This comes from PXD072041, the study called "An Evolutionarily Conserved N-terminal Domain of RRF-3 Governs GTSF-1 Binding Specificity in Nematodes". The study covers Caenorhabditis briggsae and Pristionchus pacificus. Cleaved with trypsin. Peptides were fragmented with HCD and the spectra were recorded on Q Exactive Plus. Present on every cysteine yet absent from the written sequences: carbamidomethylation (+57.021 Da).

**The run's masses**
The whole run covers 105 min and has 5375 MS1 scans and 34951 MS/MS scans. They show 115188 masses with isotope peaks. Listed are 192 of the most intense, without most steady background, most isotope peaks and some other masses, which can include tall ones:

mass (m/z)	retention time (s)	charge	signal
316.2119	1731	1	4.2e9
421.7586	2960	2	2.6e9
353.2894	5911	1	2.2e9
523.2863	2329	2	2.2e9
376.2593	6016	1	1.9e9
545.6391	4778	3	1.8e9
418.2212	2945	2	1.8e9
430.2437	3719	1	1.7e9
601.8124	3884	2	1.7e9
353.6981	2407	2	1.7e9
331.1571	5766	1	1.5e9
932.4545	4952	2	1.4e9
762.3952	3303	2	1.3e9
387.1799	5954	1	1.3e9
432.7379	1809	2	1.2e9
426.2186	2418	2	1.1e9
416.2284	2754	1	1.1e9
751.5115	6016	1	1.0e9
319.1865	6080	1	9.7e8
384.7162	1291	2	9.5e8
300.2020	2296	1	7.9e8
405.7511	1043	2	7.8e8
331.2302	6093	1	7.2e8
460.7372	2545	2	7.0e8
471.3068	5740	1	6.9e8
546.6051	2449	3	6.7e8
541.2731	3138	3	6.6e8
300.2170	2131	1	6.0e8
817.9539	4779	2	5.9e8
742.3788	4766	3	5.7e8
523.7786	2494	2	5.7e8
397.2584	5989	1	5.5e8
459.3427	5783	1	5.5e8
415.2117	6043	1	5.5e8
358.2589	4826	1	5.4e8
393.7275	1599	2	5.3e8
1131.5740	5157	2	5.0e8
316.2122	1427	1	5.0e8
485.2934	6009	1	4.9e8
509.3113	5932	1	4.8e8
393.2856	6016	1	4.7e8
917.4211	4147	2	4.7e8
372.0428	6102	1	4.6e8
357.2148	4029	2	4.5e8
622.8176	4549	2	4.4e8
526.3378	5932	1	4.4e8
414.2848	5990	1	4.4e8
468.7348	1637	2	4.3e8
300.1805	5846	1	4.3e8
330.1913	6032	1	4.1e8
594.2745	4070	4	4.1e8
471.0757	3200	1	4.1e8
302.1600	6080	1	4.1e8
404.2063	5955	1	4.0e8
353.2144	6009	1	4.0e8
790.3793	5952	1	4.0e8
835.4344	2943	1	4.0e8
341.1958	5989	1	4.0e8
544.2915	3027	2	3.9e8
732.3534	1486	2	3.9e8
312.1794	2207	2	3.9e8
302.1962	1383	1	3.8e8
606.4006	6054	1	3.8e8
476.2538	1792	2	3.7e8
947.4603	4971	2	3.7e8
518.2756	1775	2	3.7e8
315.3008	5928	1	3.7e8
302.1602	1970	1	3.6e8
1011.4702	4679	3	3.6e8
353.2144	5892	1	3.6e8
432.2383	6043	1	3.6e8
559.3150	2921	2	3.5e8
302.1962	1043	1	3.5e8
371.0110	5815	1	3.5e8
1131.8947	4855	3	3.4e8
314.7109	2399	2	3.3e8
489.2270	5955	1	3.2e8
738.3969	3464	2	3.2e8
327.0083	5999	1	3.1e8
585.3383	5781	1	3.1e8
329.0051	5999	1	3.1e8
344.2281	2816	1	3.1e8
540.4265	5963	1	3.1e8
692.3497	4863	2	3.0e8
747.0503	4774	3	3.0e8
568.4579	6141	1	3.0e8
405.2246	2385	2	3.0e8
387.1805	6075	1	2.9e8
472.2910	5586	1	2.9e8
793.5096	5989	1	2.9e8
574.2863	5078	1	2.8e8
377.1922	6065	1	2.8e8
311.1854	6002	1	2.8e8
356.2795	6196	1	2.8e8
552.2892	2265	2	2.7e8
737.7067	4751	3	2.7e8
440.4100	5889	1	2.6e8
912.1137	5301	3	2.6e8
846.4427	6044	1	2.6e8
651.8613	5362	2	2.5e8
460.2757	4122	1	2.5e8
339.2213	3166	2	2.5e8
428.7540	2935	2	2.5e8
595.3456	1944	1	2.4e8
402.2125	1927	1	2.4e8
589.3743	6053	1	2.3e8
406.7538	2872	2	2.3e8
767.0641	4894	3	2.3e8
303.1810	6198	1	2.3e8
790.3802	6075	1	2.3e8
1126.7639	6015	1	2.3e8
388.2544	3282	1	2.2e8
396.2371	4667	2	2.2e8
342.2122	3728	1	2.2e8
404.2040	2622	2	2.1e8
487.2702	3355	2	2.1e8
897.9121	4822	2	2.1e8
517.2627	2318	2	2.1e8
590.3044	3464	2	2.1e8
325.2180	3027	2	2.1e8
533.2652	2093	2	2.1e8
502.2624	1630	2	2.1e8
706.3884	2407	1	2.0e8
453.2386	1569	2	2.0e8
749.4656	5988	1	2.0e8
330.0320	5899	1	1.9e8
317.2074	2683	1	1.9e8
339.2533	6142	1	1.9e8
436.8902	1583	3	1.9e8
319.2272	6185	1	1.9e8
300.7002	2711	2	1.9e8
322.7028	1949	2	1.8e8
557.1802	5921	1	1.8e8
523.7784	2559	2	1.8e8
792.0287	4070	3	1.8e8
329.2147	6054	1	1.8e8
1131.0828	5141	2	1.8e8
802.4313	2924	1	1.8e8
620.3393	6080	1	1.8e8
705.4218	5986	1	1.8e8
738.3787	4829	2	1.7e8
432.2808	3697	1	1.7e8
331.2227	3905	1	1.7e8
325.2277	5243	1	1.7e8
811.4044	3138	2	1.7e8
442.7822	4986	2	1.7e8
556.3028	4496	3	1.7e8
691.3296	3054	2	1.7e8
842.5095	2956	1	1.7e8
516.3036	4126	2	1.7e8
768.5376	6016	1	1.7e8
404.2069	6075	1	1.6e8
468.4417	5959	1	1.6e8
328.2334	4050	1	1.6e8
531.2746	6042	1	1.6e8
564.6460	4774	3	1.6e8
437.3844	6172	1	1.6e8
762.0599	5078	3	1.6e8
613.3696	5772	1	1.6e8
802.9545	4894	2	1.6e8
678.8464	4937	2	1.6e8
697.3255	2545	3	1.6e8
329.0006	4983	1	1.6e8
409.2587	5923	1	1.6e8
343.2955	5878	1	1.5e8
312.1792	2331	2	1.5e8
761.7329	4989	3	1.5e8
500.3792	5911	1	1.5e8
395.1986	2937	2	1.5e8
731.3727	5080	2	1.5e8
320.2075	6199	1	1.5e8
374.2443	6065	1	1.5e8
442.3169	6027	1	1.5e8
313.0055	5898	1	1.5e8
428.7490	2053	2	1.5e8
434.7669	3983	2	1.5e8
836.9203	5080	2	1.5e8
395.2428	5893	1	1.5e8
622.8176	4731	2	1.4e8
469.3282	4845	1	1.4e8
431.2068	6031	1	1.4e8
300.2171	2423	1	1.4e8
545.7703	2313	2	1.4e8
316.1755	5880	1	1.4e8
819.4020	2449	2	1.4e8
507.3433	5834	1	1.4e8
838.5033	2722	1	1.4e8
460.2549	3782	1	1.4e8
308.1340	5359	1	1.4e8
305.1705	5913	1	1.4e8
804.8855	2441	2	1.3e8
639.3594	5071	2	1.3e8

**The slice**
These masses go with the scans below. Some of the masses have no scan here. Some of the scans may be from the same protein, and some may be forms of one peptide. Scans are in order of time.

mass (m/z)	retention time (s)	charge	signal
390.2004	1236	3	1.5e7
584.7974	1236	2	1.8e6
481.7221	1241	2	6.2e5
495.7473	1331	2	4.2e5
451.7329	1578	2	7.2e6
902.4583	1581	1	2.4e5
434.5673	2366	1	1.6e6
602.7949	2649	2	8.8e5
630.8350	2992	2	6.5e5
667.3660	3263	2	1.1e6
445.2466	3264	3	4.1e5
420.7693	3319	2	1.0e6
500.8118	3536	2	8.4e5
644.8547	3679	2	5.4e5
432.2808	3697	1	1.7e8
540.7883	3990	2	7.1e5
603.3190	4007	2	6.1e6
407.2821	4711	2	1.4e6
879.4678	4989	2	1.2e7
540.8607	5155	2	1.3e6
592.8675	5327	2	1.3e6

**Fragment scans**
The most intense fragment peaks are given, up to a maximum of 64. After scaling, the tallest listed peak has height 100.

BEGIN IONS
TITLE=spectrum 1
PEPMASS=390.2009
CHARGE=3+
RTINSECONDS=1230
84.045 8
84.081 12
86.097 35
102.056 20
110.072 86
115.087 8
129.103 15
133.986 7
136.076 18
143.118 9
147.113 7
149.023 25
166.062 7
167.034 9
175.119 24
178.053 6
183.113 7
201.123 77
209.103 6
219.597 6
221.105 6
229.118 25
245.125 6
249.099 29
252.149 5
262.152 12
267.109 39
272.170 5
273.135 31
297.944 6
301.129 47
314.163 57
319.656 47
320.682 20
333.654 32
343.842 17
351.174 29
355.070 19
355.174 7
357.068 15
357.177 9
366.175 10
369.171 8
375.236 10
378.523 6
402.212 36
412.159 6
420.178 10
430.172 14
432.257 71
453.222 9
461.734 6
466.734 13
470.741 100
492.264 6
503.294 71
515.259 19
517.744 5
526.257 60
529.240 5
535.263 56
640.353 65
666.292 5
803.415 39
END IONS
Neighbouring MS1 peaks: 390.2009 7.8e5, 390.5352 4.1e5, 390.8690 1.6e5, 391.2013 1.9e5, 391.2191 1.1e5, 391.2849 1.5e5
Assignments: 84.045 [E-H2O immonium], 86.097 [L/I immonium], 102.056 [E immonium], 110.072 [H immonium], 136.076 [Y immonium], 175.119 [y1], 201.123 [a2], 209.103 [internal HA], 229.118 [b2], 245.125 [y2-NH3], 249.099 [internal EH-H2O], 252.149 [y5 2+], 262.152 [y2], 267.109 [internal EH], 273.135 [internal HY-CO], 301.129 [internal HY], 314.163 [y8 3+], 320.682 [y6 2+], 333.654 [b5 2+], 357.177 [y9 3+], 366.175 [b3], 369.171 [b6 2+], 375.236 [y3], 402.212 [y7 2+], 412.159 [internal EHY-H2O], 430.172 [internal EHY], 432.257 [y4], 461.734 [y8-H2O 2+], 470.741 [y8 2+], 503.294 [y5], 526.257 [y9-H2O 2+], 529.240 [b4], 535.263 [y9 2+], 640.353 [y6], 803.415 [y7]
Interpretation: VEHYHAGLSR
Chance of being right: 99%

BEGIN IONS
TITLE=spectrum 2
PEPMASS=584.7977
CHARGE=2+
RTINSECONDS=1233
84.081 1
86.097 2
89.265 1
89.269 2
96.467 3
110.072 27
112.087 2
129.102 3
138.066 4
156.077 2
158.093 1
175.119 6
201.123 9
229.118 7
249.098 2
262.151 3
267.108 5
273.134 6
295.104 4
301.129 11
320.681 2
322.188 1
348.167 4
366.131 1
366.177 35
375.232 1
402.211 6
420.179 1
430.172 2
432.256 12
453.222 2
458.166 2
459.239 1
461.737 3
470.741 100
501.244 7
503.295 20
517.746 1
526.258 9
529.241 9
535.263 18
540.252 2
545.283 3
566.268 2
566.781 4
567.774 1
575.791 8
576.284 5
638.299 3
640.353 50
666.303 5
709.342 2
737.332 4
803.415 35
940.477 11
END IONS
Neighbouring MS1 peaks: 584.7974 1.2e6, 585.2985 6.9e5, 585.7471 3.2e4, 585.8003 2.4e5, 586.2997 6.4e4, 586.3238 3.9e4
Same neutral mass as scan 1, in a different charge state and at about the same time. Shared peaks include that scan's y4, y5, y6, y6 2+, y7, y7 2+, y8 2+ and y9 2+.
Assignments: 86.097 [L/I immonium], 110.072 [H immonium], 112.087 [R-NH3 immonium], 158.093 [y1-NH3], 175.119 [y1], 201.123 [a2], 229.118 [b2], 249.098 [internal EH-H2O], 262.151 [y2], 267.108 [internal EH], 273.134 [internal HY-CO], 301.129 [internal HY], 320.681 [y6 2+], 348.167 [b3-H2O], 366.177 [b3], 375.232 [y3], 402.211 [y7 2+], 430.172 [internal EHY], 432.256 [y4], 461.737 [y8-H2O 2+], 470.741 [y8 2+], 501.244 [a4], 503.295 [y5], 526.258 [y9-H2O 2+], 529.241 [b4], 535.263 [y9 2+], 575.791 [p-H2O 2+], 576.284 [p-NH3 2+], 640.353 [y6], 666.303 [b5], 709.342 [a6], 737.332 [b6], 803.415 [y7], 940.477 [y8]
Interpretation: VEHYHAGLSR
Chance of being right: 99%

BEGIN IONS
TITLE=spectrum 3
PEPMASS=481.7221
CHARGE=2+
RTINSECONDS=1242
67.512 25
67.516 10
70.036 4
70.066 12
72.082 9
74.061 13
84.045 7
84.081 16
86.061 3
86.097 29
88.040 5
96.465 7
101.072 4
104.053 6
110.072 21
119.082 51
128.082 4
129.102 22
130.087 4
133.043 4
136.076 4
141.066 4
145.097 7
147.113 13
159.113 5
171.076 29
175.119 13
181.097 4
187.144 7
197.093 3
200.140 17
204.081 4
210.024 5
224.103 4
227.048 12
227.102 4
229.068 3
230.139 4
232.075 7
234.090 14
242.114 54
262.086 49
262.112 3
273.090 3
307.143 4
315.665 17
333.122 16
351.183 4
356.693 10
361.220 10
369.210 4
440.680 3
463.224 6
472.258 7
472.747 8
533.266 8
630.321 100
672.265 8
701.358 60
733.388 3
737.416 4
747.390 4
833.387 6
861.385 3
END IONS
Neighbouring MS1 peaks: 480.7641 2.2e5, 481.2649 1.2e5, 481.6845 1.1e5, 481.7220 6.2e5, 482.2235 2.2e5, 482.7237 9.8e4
Assignments: 70.066 [P immonium], 72.082 [V immonium], 74.061 [a1], 88.040 [D immonium], 133.043 [C(cam) immonium], 175.119 [y1], 204.081 [internal CA-CO], 232.075 [internal CA], 234.090 [a2], 262.086 [b2], 315.665 [y6 2+], 333.122 [b3], 351.183 [y7 2+], 361.220 [y3], 533.266 [y5], 630.321 [y6], 701.358 [y7], 861.385 [y8]
Interpretation: TCAPGDSVR
Chance of being right: 99%

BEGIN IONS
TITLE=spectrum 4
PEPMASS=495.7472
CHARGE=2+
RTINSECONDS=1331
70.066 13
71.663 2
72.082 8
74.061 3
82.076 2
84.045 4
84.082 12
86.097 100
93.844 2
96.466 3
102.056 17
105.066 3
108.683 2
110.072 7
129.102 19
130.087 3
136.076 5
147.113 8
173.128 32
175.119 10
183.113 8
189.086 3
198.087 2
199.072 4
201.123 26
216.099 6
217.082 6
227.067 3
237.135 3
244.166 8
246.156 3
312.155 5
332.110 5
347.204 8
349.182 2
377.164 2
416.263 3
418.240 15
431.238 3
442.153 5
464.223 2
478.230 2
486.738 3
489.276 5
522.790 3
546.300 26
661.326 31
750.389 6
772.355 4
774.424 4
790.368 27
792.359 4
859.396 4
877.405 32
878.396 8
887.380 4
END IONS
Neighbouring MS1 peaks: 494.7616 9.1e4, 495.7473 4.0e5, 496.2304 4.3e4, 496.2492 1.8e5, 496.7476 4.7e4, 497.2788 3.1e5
Assignments: 74.061 [T immonium], 84.045 [E-H2O immonium], 86.097 [L/I immonium], 102.056 [E immonium], 173.128 [a2], 175.119 [y1], 183.113 [b2-H2O], 189.086 [internal SE-CO], 199.072 [internal SE-H2O], 201.123 [b2], 217.082 [internal SE], 246.156 [y2], 312.155 [b3-H2O], 332.110 [internal SED], 347.204 [y3], 418.240 [y4], 486.738 [p-H2O 2+], 489.276 [y5], 546.300 [y6], 661.326 [y7], 772.355 [y8-H2O], 790.368 [y8], 859.396 [y9-H2O], 877.405 [y9]
Interpretation: LSEDGAATAR
Chance of being right: 99%

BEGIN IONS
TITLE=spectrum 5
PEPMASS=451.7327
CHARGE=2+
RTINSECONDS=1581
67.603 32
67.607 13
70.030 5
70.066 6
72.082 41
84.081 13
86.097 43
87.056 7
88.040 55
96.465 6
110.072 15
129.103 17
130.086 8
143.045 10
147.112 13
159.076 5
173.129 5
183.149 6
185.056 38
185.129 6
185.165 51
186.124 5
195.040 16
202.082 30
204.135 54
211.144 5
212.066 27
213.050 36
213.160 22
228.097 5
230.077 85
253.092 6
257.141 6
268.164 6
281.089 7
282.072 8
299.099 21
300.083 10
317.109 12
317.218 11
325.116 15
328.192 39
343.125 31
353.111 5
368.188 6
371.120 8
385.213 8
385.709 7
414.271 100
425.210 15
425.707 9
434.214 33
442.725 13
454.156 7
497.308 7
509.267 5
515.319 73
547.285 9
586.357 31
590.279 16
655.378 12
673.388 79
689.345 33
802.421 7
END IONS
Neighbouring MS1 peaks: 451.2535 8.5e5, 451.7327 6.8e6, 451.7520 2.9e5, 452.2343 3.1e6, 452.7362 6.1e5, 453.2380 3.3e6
Assignments: 70.066 [P immonium], 84.081 [K-NH3 immonium], 86.097 [L/I immonium], 87.056 [N immonium], 88.040 [a1], 129.103 [y1-H2O], 130.086 [y1-NH3], 147.112 [y1], 159.076 [internal SA], 183.149 [internal PL-CO], 186.124 [y2-H2O], 202.082 [a2], 204.135 [y2], 211.144 [internal PL], 212.066 [b2-H2O], 213.050 [b2-NH3], 230.077 [b2], 268.164 [internal PLG], 299.099 [b3-H2O], 300.083 [b3-NH3], 317.109 [b3], 317.218 [y3], 328.192 [y7-H2O 2+], 371.120 [b4-NH3], 385.213 [y8-H2O 2+], 385.709 [y8-NH3 2+], 414.271 [y4], 442.725 [p-H2O 2+], 497.308 [y5-H2O], 515.319 [y5], 586.357 [y6], 655.378 [y7-H2O], 673.388 [y7]
Interpretation: DNSATPLGK
Chance of being right: 99%

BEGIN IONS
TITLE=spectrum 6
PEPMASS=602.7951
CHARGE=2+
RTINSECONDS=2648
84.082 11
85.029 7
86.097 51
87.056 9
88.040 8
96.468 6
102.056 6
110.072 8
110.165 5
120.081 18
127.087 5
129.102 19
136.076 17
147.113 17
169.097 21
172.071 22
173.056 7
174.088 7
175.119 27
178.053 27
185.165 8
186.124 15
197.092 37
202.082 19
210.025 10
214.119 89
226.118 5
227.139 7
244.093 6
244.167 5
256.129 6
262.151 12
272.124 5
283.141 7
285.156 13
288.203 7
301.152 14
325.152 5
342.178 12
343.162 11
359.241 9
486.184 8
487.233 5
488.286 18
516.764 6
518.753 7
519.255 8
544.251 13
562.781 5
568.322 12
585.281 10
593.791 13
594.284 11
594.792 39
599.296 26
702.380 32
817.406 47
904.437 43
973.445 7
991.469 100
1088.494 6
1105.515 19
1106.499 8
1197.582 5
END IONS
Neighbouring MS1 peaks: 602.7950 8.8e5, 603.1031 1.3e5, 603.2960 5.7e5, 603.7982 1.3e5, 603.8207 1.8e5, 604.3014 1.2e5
Assignments: 86.097 [L/I immonium], 87.056 [N immonium], 88.040 [D immonium], 102.056 [E immonium], 174.088 [internal NS-CO], 175.119 [y1], 186.124 [a2], 197.092 [b2-NH3], 202.082 [internal NS], 214.119 [b2], 283.141 [b3-H2O], 288.203 [y2], 301.152 [b3], 359.241 [y3], 486.184 [b5-NH3], 487.233 [y9-H2O 2+], 488.286 [y4], 544.251 [y10-H2O 2+], 593.791 [p-H2O 2+], 594.284 [p-NH3 2+], 702.380 [y6], 817.406 [y7], 904.437 [y8], 991.469 [y9], 1088.494 [y10-NH3], 1105.515 [y10]
Interpretation: VNSSDVDEAIR
Chance of being right: 99%

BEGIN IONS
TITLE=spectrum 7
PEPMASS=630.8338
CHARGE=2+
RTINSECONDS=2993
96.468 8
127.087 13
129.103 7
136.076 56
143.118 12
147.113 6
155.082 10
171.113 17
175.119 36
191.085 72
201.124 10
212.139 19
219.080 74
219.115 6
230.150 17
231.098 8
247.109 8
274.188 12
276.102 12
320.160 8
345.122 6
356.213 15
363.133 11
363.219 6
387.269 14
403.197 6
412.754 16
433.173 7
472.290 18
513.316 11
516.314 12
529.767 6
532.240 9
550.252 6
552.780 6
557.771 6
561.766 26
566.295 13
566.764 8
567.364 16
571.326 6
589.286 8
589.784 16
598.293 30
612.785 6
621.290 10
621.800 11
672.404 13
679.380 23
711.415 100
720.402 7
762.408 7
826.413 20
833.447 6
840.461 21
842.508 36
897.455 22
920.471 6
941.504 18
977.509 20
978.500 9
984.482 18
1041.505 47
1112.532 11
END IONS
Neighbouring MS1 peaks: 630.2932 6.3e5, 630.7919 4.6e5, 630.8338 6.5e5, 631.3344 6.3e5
Assignments: 129.103 [a2], 136.076 [Y immonium], 175.119 [y1], 320.160 [b3], 356.213 [y6 2+], 403.197 [b4-H2O], 513.316 [y4], 532.240 [b5-H2O], 550.252 [b5], 552.780 [y9 2+], 711.415 [y6], 840.461 [y7], 941.504 [y8]
Interpretation: VGYTEPTPIQR
Chance of being right: 99%

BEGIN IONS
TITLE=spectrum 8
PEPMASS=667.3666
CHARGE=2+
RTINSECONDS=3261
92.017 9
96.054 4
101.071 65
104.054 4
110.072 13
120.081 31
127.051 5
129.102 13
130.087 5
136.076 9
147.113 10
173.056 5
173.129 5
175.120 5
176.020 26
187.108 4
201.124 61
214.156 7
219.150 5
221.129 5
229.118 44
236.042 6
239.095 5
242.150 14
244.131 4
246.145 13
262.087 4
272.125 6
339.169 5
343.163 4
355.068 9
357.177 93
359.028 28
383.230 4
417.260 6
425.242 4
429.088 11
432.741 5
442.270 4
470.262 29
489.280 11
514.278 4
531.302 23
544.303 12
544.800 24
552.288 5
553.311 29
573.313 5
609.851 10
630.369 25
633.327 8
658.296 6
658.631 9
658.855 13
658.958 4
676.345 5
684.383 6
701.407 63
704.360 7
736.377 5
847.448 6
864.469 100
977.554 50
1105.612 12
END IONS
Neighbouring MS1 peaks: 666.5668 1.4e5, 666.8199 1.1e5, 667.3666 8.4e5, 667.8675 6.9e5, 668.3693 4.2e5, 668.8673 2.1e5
Assignments: 101.071 [Q immonium], 129.102 [y1-H2O], 130.087 [y1-NH3], 136.076 [Y immonium], 147.113 [y1], 201.124 [a2], 214.156 [internal LQ-CO], 229.118 [b2], 242.150 [internal LQ], 339.169 [b3-H2O], 357.177 [b3], 417.260 [y3], 432.741 [y7 2+], 442.270 [a4], 470.262 [b4], 489.280 [y8 2+], 514.278 [y4-NH3], 531.302 [y4], 544.800 [y9-NH3 2+], 553.311 [y9 2+], 609.851 [y10 2+], 630.369 [y5], 633.327 [b5], 658.855 [p-NH3 2+], 684.383 [y6-NH3], 701.407 [y6], 704.360 [b6], 847.448 [y7-NH3], 864.469 [y7], 977.554 [y8], 1105.612 [y9]
Interpretation: DLQLYAVNNRK
Chance of being right: 99%

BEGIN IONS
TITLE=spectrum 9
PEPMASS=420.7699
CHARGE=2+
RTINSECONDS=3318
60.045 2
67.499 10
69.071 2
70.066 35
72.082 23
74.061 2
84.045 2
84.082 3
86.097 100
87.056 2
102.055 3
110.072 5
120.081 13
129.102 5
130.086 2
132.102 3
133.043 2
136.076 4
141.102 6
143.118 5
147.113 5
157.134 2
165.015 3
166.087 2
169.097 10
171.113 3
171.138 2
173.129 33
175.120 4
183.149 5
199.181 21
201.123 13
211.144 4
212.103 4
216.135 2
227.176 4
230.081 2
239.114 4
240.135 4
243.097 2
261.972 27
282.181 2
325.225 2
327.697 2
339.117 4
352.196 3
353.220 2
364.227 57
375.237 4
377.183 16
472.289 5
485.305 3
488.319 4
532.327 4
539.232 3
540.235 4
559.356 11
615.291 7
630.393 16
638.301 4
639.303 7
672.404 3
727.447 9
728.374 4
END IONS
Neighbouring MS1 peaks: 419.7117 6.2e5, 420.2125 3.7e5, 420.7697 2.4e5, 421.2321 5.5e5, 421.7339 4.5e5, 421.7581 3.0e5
Assignments: 60.045 [S immonium], 70.066 [P immonium], 86.097 [L/I immonium], 141.102 [internal PA-CO], 169.097 [internal PA], 173.129 [internal LS-CO], 175.120 [y1], 183.149 [a2], 199.181 [internal LL-CO], 201.123 [internal LS], 211.144 [b2], 227.176 [internal LL], 240.135 [internal PAA], 282.181 [b3], 325.225 [a4], 353.220 [b4], 364.227 [y7 2+], 375.237 [y3], 488.319 [y4], 559.356 [y5], 630.393 [y6], 727.447 [y7]
Interpretation: LPAALLSR
Chance of being right: 99%

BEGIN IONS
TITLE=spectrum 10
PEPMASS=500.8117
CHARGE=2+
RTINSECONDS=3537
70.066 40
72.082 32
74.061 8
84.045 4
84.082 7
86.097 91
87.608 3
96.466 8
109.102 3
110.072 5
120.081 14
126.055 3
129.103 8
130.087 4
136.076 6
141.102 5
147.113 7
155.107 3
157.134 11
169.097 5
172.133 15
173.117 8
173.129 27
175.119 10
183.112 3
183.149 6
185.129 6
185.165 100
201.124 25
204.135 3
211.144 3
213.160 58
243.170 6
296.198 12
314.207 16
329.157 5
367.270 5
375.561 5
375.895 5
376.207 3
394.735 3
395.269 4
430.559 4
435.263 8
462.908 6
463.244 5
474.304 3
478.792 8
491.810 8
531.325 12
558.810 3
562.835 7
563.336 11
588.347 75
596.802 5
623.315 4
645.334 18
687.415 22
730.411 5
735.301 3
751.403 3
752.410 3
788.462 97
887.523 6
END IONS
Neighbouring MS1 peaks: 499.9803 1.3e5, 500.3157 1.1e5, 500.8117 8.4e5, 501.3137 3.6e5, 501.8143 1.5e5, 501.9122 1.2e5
Assignments: 72.082 [V immonium], 74.061 [T immonium], 86.097 [L/I immonium], 173.129 [internal VT-CO], 175.119 [y1], 183.112 [internal VT-H2O], 185.165 [a2], 201.124 [internal VT], 213.160 [b2], 296.198 [b3-H2O], 314.207 [b3], 394.735 [y8 2+], 395.269 [b4-H2O], 435.263 [y9-H2O 2+], 474.304 [y4], 491.810 [p-H2O 2+], 531.325 [y5], 588.347 [y6], 687.415 [y7], 788.462 [y8], 887.523 [y9]
Interpretation: LVTVGGSVIR
Chance of being right: 99%

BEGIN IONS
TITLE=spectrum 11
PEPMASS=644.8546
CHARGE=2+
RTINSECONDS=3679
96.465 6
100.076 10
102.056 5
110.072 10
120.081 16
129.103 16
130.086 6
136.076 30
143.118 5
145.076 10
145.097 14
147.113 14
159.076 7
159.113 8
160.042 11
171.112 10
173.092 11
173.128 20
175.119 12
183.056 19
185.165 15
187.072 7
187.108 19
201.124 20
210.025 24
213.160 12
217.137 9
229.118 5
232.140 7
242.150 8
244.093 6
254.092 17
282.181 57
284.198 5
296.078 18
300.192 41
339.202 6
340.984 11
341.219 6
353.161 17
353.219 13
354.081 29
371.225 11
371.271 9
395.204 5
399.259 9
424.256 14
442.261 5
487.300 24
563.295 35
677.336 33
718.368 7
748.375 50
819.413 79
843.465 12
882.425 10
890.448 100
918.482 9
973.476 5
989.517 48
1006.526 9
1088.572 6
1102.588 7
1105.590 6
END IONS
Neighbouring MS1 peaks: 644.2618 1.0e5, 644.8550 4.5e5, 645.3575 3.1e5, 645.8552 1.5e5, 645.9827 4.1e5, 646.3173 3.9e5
Assignments: 136.076 [Y immonium], 143.118 [internal VA-CO], 159.113 [a2], 171.112 [internal VA], 173.128 [internal SI-CO], 175.119 [y1], 185.165 [internal IV-CO], 187.108 [b2], 201.124 [internal SI], 213.160 [internal IV], 232.140 [y2], 242.150 [internal VAA], 282.181 [b3-H2O], 284.198 [internal IVA], 300.192 [b3], 395.204 [y3], 399.259 [b4], 563.295 [y5], 677.336 [y6], 748.375 [y7], 819.413 [y8], 890.448 [y9], 989.517 [y10], 1102.588 [y11]
Interpretation: VSIVAAANPAYGR
Chance of being right: 99%

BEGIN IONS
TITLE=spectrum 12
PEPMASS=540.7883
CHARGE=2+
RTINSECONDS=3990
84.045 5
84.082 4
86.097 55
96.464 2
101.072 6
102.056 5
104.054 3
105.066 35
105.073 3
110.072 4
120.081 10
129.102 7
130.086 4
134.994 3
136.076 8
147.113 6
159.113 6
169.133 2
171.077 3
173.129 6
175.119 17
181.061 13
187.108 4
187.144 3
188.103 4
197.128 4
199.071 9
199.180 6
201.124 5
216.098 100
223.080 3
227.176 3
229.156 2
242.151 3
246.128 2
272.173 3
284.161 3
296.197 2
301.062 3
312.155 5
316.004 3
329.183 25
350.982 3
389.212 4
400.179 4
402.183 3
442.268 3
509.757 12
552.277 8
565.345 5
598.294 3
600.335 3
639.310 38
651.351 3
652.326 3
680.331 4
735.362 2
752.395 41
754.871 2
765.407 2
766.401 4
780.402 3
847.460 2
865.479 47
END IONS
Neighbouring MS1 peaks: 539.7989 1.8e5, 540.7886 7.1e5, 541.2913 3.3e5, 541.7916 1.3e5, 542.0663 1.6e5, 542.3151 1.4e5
Assignments: 84.045 [Q-NH3 immonium], 86.097 [L/I immonium], 101.072 [Q immonium], 136.076 [Y immonium], 173.129 [internal LS-CO], 175.119 [y1], 188.103 [a2], 199.071 [b2-NH3], 199.180 [internal LL-CO], 201.124 [internal LS], 216.098 [b2], 227.176 [internal LL], 242.151 [internal QL], 312.155 [b3-NH3], 329.183 [b3], 389.212 [y3], 442.268 [b4], 552.277 [y4], 639.310 [y5], 735.362 [y6-NH3], 752.395 [y6], 847.460 [y7-H2O], 865.479 [y7]
Interpretation: SQLLSYVDR
Chance of being right: 99%

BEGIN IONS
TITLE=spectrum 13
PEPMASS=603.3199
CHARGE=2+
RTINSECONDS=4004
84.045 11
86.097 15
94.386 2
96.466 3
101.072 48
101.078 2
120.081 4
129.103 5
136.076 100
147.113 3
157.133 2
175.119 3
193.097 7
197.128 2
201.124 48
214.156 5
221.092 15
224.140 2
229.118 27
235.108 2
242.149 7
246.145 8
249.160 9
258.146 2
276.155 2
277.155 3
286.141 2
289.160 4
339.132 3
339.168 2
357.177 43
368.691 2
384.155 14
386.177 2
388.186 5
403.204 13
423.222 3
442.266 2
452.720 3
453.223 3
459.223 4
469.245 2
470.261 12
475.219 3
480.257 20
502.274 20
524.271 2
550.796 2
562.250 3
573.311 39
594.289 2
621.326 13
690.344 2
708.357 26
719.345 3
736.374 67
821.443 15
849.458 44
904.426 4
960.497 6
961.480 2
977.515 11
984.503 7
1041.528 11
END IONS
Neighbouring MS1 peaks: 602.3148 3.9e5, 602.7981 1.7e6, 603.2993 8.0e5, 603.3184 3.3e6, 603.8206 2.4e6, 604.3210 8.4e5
Relative to scan 8, the neutral mass is about 128.09 Da lighter. Shared peaks include that scan's b2, b3 and b4. Moved by the same mass: scan 8's y3 to 289.160 (y2 here), y4 to 403.204 (y3 here), y5 to 502.274 (y4 here), y6 to 573.311 (y5 here), y7 to 736.374 (y6 here).
Assignments: 84.045 [Q-NH3 immonium], 86.097 [L/I immonium], 101.072 [Q immonium], 136.076 [Y immonium], 175.119 [y1], 201.124 [a2], 214.156 [internal LQ-CO], 229.118 [b2], 235.108 [internal YA], 242.149 [internal LQ], 249.160 [internal LY-CO], 277.155 [internal LY], 289.160 [y2], 339.168 [b3-H2O], 357.177 [b3], 368.691 [y6 2+], 386.177 [y3-NH3], 403.204 [y3], 442.266 [a4], 470.261 [b4], 502.274 [y4], 573.311 [y5], 719.345 [y6-NH3], 736.374 [y6], 849.458 [y7], 960.497 [y8-NH3], 977.515 [y8]
Interpretation: DLQLYAVNNR
Chance of being right: 99%

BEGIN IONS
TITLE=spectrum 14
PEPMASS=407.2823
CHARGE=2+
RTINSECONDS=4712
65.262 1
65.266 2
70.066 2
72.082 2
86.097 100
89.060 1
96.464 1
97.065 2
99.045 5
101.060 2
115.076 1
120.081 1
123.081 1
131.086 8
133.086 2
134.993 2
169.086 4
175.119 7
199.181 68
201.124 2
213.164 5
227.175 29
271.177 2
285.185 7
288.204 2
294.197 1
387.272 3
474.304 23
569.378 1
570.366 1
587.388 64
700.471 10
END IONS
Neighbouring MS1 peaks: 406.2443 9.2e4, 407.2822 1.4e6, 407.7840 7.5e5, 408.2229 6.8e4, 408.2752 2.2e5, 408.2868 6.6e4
Assignments: 72.082 [V immonium], 86.097 [L/I immonium], 175.119 [y1], 199.181 [a2], 201.124 [internal LS], 227.175 [b2], 271.177 [y2-NH3], 288.204 [y2], 294.197 [y5 2+], 387.272 [y3], 474.304 [y4], 569.378 [y5-H2O], 570.366 [y5-NH3], 587.388 [y5], 700.471 [y6]
Interpretation: LLLSVIR
Chance of being right: 95%

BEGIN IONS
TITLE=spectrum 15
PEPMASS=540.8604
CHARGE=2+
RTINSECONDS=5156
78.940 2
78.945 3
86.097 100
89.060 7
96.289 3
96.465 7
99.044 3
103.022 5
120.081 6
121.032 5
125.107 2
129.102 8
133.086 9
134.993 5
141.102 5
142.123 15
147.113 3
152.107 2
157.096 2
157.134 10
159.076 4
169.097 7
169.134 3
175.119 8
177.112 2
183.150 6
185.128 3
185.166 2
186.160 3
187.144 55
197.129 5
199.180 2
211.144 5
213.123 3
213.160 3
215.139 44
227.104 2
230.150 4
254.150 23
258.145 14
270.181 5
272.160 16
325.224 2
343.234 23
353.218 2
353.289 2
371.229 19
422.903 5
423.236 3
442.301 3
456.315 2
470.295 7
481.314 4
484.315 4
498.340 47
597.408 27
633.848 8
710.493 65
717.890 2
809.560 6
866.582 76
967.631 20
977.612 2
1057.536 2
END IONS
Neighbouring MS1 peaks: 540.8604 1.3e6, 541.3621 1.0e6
Assignments: 86.097 [L/I immonium], 129.102 [internal GV-CO], 157.096 [internal GV], 159.076 [internal TG], 175.119 [y1], 183.150 [internal PL-CO], 185.166 [internal VL-CO], 187.144 [a2], 197.129 [b2-H2O], 211.144 [internal PL], 213.160 [internal VL], 215.139 [b2], 254.150 [b3-H2O], 258.145 [internal TGV], 270.181 [internal GVL], 272.160 [b3], 343.234 [a4], 353.218 [b4-H2O], 371.229 [b4], 456.315 [a5], 481.314 [y4-NH3], 484.315 [b5], 498.340 [y4], 597.408 [y5], 710.493 [y6], 809.560 [y7], 866.582 [y8], 967.631 [y9]
Interpretation: ITGVLVPLLR
Chance of being right: 99%

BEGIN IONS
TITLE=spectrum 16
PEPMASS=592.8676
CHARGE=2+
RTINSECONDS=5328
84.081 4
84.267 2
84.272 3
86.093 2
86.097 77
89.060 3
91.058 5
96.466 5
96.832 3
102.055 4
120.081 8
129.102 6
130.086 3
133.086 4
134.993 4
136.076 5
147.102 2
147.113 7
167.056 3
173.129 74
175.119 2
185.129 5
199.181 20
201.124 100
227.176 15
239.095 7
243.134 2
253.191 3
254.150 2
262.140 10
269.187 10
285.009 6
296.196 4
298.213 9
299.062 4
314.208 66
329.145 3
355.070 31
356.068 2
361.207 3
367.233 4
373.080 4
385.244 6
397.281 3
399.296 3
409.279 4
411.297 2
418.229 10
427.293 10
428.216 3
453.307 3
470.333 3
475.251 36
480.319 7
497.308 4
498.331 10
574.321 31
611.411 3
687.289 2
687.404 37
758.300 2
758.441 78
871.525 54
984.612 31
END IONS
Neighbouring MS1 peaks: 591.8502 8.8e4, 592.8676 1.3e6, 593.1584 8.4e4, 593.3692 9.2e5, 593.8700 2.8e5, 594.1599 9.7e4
Assignments: 84.081 [K-NH3 immonium], 86.097 [L/I immonium], 129.102 [y1-H2O], 130.086 [y1-NH3], 147.113 [y1], 173.129 [a2], 185.129 [internal LA], 199.181 [internal LL-CO], 201.124 [b2], 227.176 [internal LL], 262.140 [y2], 296.196 [b3-H2O], 298.213 [internal LLA], 314.208 [b3], 329.145 [internal GGVD], 361.207 [y3], 397.281 [internal LALV], 399.296 [a4], 409.279 [b4-H2O], 411.297 [internal LLLA], 418.229 [y4], 427.293 [b4], 470.333 [a5], 475.251 [y5], 480.319 [b5-H2O], 498.331 [b5], 574.321 [y6], 611.411 [b6], 687.404 [y7], 758.441 [y8], 871.525 [y9], 984.612 [y10]
Interpretation: SLLLALVGGVDK
Chance of being right: 99%

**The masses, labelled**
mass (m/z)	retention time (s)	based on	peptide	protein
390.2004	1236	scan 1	VEHYHAGLSR	Translocon-associated protein subunit delta (A0A8R1YN67)
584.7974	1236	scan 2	VEHYHAGLSR	Translocon-associated protein subunit delta (A0A8R1YN67)
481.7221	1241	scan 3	TCAPGDSVR	DNA replication licensing factor MCM7 (A0A2A6CFK6)
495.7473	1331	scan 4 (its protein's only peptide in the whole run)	LSEDGAATAR	Cht-3 (A0A2A6BHP4) (rests on one peptide)
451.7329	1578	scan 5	DNSATPLGK	Translocon-associated protein subunit delta (A0A8R1YN67)
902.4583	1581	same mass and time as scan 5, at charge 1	DNSATPLGK	Translocon-associated protein subunit delta (A0A8R1YN67)
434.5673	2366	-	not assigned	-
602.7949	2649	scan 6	VNSSDVDEAIR	DNA replication licensing factor MCM7 (A0A2A6CFK6)
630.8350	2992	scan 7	VGYTEPTPIQR	Probable ATP-dependent RNA helicase DDX23 (A0A8R1UCY6)
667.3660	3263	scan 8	DLQLYAVNNRK	Translocon-associated protein subunit delta (A0A8R1YN67)
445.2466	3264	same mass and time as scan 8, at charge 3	DLQLYAVNNRK	Translocon-associated protein subunit delta (A0A8R1YN67)
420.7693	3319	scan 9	LPAALLSR	DNA replication licensing factor MCM7 (A0A2A6CFK6)
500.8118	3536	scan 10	LVTVGGSVIR	DNA replication licensing factor MCM7 (A0A2A6CFK6)
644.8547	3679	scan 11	VSIVAAANPAYGR	DNA replication licensing factor MCM7 (A0A2A6CFK6)
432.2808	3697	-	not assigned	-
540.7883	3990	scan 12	SQLLSYVDR	DNA replication licensing factor MCM7 (A0A2A6CFK6)
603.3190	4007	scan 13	DLQLYAVNNR	Translocon-associated protein subunit delta (A0A8R1YN67)
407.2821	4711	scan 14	LLLSVIR	DNA replication licensing factor MCM7 (A0A2A6CFK6)
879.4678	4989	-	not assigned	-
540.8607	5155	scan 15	ITGVLVPLLR	DNA replication licensing factor MCM7 (A0A2A6CFK6)
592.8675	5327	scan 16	SLLLALVGGVDK	DNA replication licensing factor MCM7 (A0A2A6CFK6)

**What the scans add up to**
- Scans 1, 2, 5, 8 and 13: 4 peptides of Translocon-associated protein subunit delta (WBGene00272328, A0A8R1YN67, Pristionchus pacificus). These scans cover residues 61-71 and 116-134 of its 163 residues.
- Scans 3, 6, 9, 10, 11, 12, 14, 15 and 16: 9 peptides of DNA replication licensing factor MCM7 (WBGene00114518, A0A2A6CFK6, Pristionchus pacificus). These scans cover residues 164-173, 268-286, 358-369, 393-401, 487-499, 512-519, 611-617 and 631-641 of its 729 residues.